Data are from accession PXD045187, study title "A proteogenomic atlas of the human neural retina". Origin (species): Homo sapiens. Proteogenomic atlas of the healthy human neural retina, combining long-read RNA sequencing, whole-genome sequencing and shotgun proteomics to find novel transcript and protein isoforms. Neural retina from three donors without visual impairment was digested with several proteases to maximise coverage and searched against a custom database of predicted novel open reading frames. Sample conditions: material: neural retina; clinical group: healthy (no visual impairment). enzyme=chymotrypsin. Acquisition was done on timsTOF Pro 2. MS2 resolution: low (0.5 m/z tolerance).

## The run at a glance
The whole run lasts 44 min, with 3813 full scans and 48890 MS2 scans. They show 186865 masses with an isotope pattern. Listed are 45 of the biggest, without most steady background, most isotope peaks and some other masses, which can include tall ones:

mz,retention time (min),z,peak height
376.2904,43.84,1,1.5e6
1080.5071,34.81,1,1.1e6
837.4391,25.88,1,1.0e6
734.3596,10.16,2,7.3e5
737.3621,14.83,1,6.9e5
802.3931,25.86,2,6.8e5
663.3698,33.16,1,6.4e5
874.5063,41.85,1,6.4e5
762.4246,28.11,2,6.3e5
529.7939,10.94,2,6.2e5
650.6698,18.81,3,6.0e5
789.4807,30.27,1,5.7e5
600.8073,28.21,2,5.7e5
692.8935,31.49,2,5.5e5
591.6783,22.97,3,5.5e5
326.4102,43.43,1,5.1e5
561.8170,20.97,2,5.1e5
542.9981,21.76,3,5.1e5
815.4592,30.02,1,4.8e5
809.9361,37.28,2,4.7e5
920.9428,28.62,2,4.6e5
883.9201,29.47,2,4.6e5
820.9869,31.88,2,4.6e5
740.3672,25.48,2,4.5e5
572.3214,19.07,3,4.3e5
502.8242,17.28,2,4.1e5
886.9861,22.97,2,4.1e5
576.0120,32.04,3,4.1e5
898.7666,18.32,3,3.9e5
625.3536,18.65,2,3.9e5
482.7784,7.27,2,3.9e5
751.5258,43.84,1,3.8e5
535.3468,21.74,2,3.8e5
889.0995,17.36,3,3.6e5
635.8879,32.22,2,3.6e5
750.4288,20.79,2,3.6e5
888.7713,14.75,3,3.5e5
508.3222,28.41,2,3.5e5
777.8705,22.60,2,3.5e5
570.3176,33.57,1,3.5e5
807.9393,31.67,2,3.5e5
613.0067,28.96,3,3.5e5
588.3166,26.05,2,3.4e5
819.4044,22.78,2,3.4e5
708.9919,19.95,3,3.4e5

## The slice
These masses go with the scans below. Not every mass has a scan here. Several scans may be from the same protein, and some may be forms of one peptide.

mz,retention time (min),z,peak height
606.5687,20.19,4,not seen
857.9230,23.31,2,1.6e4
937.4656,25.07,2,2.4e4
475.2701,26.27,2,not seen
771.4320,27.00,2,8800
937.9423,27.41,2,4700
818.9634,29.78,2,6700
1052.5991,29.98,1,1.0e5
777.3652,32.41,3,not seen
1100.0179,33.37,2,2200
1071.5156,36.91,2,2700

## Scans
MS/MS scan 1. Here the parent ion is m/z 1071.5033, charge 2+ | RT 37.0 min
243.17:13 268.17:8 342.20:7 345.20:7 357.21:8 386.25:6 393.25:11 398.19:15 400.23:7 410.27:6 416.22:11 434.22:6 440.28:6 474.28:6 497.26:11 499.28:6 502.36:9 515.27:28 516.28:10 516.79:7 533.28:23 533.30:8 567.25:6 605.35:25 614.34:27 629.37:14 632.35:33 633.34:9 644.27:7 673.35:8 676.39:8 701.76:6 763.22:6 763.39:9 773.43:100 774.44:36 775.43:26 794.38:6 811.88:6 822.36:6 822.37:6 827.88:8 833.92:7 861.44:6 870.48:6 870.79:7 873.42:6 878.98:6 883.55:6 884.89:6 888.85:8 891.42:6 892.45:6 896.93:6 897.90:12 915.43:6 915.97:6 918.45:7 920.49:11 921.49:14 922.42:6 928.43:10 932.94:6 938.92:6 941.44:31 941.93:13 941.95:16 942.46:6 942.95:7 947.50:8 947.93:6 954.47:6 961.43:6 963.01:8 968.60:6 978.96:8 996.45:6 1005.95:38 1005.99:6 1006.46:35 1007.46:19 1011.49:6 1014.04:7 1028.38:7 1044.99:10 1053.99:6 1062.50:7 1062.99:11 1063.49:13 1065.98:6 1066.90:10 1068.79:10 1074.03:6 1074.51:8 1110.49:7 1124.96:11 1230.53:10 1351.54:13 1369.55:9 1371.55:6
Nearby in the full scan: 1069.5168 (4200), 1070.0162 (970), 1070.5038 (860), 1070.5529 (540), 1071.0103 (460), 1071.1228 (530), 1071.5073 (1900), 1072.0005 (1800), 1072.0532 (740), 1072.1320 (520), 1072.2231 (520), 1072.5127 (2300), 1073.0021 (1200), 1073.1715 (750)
Sequence: ASSSTVVMQDESFPACKIEL
How sure: 99%
Peak assignments: 243.17 (y2-H2O); 416.22 (b5-H2O); 434.22 (b5); 502.36 (y4); 515.27 (b6-H2O); 516.28 (b6-H2O isotope); 533.28 (b6); 605.35 (y5); 614.34 (b7-H2O); 632.35 (b7); 633.34 (b7 isotope); 676.39 (y6); 763.39 (b8); 773.43 (y7); 774.44 (y7 isotope); 873.42 (b9-H2O); 891.42 (b9); 920.49 (y8); 941.44 (b18++); 1005.95 (b19++); 1006.46 (b10); 1062.50 (precursor-H2O++); 1351.54 (b13-H2O); 1369.55 (b13)

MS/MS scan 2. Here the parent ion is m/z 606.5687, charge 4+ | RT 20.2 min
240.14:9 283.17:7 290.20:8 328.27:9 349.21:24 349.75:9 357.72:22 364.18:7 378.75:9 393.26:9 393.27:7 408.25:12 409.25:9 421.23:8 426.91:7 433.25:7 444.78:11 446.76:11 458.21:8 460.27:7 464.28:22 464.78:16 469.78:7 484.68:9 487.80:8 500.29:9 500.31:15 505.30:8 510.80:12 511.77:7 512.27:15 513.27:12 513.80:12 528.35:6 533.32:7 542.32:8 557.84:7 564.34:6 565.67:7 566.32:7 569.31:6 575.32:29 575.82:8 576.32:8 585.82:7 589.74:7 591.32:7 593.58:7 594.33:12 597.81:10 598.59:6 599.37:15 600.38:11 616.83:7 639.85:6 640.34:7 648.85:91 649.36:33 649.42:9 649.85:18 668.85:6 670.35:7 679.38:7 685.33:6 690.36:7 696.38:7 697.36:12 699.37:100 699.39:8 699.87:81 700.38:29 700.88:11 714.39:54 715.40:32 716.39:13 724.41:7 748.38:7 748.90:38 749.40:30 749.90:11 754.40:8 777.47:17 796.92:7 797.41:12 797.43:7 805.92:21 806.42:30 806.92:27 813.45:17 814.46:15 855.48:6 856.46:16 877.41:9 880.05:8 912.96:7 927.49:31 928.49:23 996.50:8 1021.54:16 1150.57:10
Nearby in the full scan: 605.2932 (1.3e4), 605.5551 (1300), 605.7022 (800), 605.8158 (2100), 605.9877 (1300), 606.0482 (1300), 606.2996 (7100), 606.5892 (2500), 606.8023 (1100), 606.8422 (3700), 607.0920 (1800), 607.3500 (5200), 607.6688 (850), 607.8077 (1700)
Sequence: KKAAAEDVNVTFEDQQKINKF
How sure: 99%
Peak assignments: 240.14 (b2-NH3); 328.27 (b3); 357.72 (b7++); 408.25 (y3); 464.28 (b9++); 510.80 (y8++); 513.80 (b10++); 564.34 (b11++); 575.32 (y9++); 599.37 (b6); 648.85 (y10++); 649.36 (y5); 696.38 (b7-H2O); 697.36 (b7-NH3); 699.37 (y11++); 714.39 (b7); 715.40 (b7 isotope); 748.90 (y12++); 777.47 (y6); 805.92 (y13++); 813.45 (b8); 855.48 (y14++); 912.96 (y15++); 927.49 (b9); 928.49 (b9 isotope)

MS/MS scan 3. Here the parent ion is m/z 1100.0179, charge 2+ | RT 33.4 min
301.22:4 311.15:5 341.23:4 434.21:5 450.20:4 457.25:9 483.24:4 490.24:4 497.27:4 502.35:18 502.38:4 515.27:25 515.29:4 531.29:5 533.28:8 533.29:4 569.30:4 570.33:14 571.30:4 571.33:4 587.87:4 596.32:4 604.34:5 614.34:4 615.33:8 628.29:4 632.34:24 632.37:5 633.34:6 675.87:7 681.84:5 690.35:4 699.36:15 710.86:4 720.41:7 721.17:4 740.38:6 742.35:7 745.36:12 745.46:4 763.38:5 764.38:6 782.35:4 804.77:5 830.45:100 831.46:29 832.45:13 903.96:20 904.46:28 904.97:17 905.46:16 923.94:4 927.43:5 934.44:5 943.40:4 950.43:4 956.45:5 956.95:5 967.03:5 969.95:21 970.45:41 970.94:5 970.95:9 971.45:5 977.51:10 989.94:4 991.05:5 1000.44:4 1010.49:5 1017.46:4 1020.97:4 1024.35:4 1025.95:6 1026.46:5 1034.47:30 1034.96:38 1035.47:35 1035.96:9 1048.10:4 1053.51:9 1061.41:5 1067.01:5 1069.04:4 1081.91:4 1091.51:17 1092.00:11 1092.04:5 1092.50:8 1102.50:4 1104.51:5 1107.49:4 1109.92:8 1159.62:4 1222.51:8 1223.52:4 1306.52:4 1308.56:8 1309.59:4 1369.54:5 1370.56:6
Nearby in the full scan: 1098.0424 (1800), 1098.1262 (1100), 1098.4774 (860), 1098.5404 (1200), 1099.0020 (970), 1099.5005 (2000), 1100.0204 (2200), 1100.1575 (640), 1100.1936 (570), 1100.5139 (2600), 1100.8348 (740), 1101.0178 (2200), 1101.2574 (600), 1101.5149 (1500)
Compared with scan 1, this peptide measures about 57.03 Da heavier. The peaks in common include scan 1's b5, b6, b7, b8, b13 and y4. Moved by the same mass, divided by the ion's charge: scan 1's b18++ to 969.95, b19++ to 1034.96, y7 to 830.45, y8 to 977.51.
Sequence: ASSSTVVMQDESFPAC(+57.02)KIEL
How sure: 99%
Peak assignments: 434.21 (b5); 502.35 (y4); 515.27 (b6-H2O); 533.28 (b6); 604.34 (a7); 614.34 (b7-H2O); 632.34 (b7); 745.36 (b8-H2O); 763.38 (b8); 830.45 (y7); 831.46 (y7 isotope); 969.95 (b18++); 977.51 (y8); 1034.96 (b19++); 1092.00 (precursor-NH3++); 1222.51 (b12); 1223.52 (b12 isotope); 1308.56 (y11); 1309.59 (y11 isotope); 1369.54 (b13)

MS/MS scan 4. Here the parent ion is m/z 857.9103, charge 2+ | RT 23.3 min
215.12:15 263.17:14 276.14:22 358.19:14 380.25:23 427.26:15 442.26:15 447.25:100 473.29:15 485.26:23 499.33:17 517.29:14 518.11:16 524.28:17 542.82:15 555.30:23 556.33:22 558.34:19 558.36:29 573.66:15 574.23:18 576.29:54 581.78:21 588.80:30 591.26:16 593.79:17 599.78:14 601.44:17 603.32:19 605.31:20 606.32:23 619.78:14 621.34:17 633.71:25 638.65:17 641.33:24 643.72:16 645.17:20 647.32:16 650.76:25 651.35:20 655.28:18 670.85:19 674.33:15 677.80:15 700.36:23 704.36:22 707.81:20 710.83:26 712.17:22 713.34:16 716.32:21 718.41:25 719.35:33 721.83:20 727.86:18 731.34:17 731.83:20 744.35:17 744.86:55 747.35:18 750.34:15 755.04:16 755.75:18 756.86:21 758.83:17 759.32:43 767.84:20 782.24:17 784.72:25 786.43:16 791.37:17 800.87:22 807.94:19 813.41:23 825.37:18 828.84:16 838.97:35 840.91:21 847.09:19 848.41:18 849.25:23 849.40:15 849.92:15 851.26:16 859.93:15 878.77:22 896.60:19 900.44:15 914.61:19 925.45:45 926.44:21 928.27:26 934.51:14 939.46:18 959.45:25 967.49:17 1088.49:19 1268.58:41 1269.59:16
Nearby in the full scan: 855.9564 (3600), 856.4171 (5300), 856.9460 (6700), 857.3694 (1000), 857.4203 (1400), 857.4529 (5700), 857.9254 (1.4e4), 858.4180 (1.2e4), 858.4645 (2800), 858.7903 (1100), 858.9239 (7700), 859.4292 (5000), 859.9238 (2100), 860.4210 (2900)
Sequence: NIKAEAEGSPAAEPSPF
How sure: 90%
Peak assignments: 263.17 (y2); 427.26 (b4); 447.25 (y4); 556.33 (b5); 576.29 (y5); 647.32 (y6); 700.36 (y7-H2O); 718.41 (y7); 744.35 (y15++); 800.87 (y16++); 813.41 (b8); 900.44 (b9); 959.45 (y10); 1088.49 (y11); 1268.58 (b13); 1269.59 (b13 isotope)

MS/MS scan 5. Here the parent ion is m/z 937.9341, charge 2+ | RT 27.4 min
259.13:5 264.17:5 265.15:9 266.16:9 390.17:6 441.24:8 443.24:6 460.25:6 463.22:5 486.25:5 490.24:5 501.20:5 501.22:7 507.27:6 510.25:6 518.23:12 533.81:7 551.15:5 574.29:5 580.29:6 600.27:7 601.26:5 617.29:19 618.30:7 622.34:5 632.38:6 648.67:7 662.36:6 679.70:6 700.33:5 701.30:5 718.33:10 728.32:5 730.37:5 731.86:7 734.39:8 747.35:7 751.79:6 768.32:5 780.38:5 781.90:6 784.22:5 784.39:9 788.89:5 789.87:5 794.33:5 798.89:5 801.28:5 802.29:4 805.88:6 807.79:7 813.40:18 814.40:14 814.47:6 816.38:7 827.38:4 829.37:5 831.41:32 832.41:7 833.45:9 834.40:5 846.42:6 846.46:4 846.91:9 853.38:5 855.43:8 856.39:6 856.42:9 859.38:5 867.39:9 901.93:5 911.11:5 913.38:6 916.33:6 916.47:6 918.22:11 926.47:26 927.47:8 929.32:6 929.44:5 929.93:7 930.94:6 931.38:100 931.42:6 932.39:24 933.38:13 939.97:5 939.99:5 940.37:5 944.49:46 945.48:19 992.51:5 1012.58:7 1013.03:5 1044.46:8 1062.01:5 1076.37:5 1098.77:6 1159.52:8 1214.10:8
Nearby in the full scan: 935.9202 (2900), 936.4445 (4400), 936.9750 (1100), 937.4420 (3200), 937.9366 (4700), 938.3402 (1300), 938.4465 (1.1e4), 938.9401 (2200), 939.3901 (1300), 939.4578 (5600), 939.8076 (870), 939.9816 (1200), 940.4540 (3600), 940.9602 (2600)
Sequence: GSNMQVTLIPTHDSEVM(+15.99)
How sure: 99%
Peak assignments: 259.13 (b3); 265.15 (y2); 390.17 (b4); 463.22 (y4-H2O); 490.24 (a5); 501.22 (b5-NH3); 518.23 (b5); 600.27 (b6-NH3); 617.29 (b6); 618.30 (b6 isotope); 700.33 (b7-H2O); 718.33 (b7); 734.39 (y13-H2O++); 813.40 (b8-H2O); 831.41 (b8); 832.41 (b8 isotope); 855.43 (b16++); 913.38 (y8-H2O); 926.47 (b9-H2O); 931.38 (y8); 944.49 (b9); 945.48 (b9 isotope); 1044.46 (y9)

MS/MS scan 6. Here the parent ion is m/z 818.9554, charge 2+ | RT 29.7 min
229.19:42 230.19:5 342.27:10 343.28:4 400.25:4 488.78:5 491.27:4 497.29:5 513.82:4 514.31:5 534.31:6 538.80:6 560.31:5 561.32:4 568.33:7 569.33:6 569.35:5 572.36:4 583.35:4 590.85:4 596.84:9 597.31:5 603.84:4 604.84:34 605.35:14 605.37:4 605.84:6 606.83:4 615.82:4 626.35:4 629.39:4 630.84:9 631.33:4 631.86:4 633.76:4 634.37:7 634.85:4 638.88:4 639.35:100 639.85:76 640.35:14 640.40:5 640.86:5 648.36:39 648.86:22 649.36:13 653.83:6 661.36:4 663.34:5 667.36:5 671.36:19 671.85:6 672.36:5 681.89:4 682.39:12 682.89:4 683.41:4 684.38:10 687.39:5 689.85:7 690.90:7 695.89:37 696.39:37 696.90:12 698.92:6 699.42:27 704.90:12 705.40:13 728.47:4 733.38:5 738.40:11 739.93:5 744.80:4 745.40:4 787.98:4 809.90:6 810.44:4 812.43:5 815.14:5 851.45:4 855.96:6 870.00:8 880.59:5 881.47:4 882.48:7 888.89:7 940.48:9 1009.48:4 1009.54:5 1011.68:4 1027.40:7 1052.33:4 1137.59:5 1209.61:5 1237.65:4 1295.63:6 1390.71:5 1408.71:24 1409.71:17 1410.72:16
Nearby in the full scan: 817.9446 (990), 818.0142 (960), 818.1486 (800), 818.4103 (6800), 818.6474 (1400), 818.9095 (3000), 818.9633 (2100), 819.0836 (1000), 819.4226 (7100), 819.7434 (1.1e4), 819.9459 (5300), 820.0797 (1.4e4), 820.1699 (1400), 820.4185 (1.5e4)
Sequence: RPM(+15.99)TPTQIGPSLLPI
How sure: 20%
Other possibilities: GPGSTPRTASRK(+42.01)GLPL, probability 20%; (+42.01)-GPGSTPRTASRKGLPL, probability 15%
Peak assignments, assuming the first: 229.19 (y2); 342.27 (y3); 639.35 (y6); 648.36 (b12++); 682.39 (b6-H2O); 696.39 (y7); 704.90 (b13++); 1295.63 (b12); 1390.71 (b13-H2O); 1408.71 (b13); 1409.71 (b13 isotope)

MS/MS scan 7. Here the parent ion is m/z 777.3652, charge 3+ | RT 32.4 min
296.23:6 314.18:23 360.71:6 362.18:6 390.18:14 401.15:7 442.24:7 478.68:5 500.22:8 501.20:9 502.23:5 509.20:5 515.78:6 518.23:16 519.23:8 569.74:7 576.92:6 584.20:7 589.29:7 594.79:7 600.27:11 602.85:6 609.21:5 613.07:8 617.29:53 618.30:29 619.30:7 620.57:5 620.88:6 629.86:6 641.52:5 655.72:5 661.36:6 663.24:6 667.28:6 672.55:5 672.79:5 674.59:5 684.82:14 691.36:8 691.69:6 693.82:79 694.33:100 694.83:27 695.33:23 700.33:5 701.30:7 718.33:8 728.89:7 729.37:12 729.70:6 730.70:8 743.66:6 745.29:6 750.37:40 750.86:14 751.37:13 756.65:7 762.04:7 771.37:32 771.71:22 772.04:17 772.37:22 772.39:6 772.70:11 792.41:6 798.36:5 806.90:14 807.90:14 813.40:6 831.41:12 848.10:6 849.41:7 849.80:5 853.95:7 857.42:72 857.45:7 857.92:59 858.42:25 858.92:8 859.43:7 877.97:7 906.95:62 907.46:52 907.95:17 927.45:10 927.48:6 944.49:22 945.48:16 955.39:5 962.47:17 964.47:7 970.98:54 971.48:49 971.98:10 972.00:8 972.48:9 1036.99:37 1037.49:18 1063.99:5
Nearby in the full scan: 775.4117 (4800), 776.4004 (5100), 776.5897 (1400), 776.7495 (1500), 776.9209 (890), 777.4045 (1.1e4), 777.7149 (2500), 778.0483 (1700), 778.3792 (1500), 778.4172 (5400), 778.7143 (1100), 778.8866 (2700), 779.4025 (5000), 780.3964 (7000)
Compared with scan 5, this peptide measures about 455.22 Da heavier. Shared peaks include that scan's b4, b5, b6, b7, b8 and b9.
Sequence: GSNMQVTLIPTHDSEVMREW
How sure: 99%
Peak assignments: 390.18 (b4); 500.22 (b5-H2O); 501.20 (b5-NH3); 518.23 (b5); 600.27 (b6-NH3); 617.29 (b6); 693.82 (y11++); 718.33 (b7); 750.37 (y12++); 771.37 (precursor-H2O+++); 806.90 (y13++); 831.41 (b8); 849.41 (y6); 857.42 (y14++); 906.95 (y15++); 927.45 (b9-NH3); 944.49 (b9); 945.48 (b9 isotope); 970.98 (y16++); 1036.99 (y17++)

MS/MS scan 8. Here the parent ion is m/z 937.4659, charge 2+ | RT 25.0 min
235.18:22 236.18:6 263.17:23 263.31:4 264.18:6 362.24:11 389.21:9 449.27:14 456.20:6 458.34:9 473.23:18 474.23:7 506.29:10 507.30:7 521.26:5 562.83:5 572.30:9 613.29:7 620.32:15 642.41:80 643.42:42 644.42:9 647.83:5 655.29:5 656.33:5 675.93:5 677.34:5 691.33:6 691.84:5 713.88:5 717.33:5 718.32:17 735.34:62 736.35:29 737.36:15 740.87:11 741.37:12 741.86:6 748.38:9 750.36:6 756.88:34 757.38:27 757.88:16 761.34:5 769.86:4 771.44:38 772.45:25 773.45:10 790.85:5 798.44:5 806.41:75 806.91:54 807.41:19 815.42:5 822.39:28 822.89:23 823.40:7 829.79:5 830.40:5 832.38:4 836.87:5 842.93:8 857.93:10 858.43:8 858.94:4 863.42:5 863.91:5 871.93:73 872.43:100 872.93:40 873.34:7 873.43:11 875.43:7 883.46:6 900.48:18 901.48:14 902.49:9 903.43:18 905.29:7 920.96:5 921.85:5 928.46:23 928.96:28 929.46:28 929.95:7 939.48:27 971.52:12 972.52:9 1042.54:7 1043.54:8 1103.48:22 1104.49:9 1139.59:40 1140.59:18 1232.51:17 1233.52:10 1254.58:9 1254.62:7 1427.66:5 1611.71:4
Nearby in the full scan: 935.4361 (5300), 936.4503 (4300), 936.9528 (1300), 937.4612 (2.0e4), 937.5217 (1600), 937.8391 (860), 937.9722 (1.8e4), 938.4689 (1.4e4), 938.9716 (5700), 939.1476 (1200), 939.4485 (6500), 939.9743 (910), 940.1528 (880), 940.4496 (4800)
Sequence: YVVSGNDPAAEEPSRAVL
How sure: 99%
Peak assignments: 235.18 (a2); 263.17 (b2); 362.24 (b3); 449.27 (b4); 458.34 (y4); 506.29 (b5); 620.32 (b6); 642.41 (y6); 643.42 (y6 isotope); 717.33 (b7-H2O); 718.32 (b7-NH3); 735.34 (b7); 736.35 (b7 isotope); 756.88 (y15++); 771.44 (y7); 772.45 (y7 isotope); 806.41 (y16++); 815.42 (b8-NH3); 822.39 (b16++); 832.38 (b8); 871.93 (b17++); 875.43 (a9); 883.46 (y8-NH3); 900.48 (y8); 903.43 (b9); 928.46 (precursor-H2O++); 971.52 (y9); 972.52 (y9 isotope); 1042.54 (y10); 1103.48 (b11); 1104.49 (b11 isotope); 1139.59 (y11); 1140.59 (y11 isotope); 1232.51 (b12); 1233.52 (b12 isotope); 1254.58 (y12); 1611.71 (y16)

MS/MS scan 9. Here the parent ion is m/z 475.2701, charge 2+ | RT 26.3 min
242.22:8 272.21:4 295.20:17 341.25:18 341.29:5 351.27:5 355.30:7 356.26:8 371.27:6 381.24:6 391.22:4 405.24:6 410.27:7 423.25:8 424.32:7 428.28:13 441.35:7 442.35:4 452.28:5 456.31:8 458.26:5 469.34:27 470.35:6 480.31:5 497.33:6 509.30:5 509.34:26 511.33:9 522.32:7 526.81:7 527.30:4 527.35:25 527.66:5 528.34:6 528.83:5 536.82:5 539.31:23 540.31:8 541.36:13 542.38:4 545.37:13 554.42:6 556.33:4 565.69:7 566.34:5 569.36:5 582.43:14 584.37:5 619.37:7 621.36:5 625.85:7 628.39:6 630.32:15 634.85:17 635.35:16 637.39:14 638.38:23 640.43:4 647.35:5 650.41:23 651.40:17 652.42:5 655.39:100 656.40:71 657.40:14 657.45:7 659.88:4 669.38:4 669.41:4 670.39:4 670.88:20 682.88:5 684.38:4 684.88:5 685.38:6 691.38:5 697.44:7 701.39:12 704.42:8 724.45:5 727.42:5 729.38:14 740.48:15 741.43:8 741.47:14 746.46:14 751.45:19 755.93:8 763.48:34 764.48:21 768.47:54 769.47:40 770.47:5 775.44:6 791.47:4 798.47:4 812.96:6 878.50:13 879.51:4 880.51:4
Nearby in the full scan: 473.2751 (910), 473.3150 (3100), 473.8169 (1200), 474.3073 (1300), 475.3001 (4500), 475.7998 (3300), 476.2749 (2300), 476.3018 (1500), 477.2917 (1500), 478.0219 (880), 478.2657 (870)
Sequence: ADLKVQLY
How sure: 85%
Other possibilities: AVVTGQVLY, probability 10%
More than one peptide fits the precursor and some of the fragments.
Peak assignments, assuming the first: 272.21 (a3); 295.20 (y2); 405.24 (y3-H2O); 410.27 (b4-H2O); 423.25 (y3); 428.28 (b4); 509.34 (b5-H2O); 522.32 (y4); 527.35 (b5); 637.39 (b6-H2O); 638.38 (b6-NH3); 650.41 (y5); 655.39 (b6); 740.48 (a7); 746.46 (y6-NH3); 751.45 (b7-NH3); 763.48 (y6); 764.48 (y6 isotope); 768.47 (b7); 878.50 (y7); 879.51 (y7 isotope)

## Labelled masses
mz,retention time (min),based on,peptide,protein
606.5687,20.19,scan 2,KKAAAEDVNVTFEDQQKINKF,PFDN4
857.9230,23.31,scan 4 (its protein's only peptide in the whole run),NIKAEAEGSPAAEPSPF,CASZ1 (rests on one peptide)
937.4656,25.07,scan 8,YVVSGNDPAAEEPSRAVL,MAP1B
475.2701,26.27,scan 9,ADLKVQLY,PFDN4
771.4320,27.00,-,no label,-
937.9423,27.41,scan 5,GSNMQVTLIPTHDSEVM(+15.99),MAP1B
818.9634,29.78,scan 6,RPM(+15.99)TPTQIGPSLLPI (only a guess),-
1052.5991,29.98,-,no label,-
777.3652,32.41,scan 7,GSNMQVTLIPTHDSEVMREW,MAP1B
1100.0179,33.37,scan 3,ASSSTVVMQDESFPAC(+57.02)KIEL,MAP1B
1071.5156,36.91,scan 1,ASSSTVVMQDESFPACKIEL,MAP1B

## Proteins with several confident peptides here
- Scans 1, 3, 5, 7 and 8: 4 peptides of Microtubule-associated protein 1B (MAP1B, P46821). These scans cover residues 2385-2402, 2413-2432 and 2449-2468 of its 2468 residues.
- Scans 2 and 9: 2 peptides of Prefoldin subunit 4 (PFDN4, Q9NQP4). These scans cover residues 6-26 and 113-120 of its 134 residues.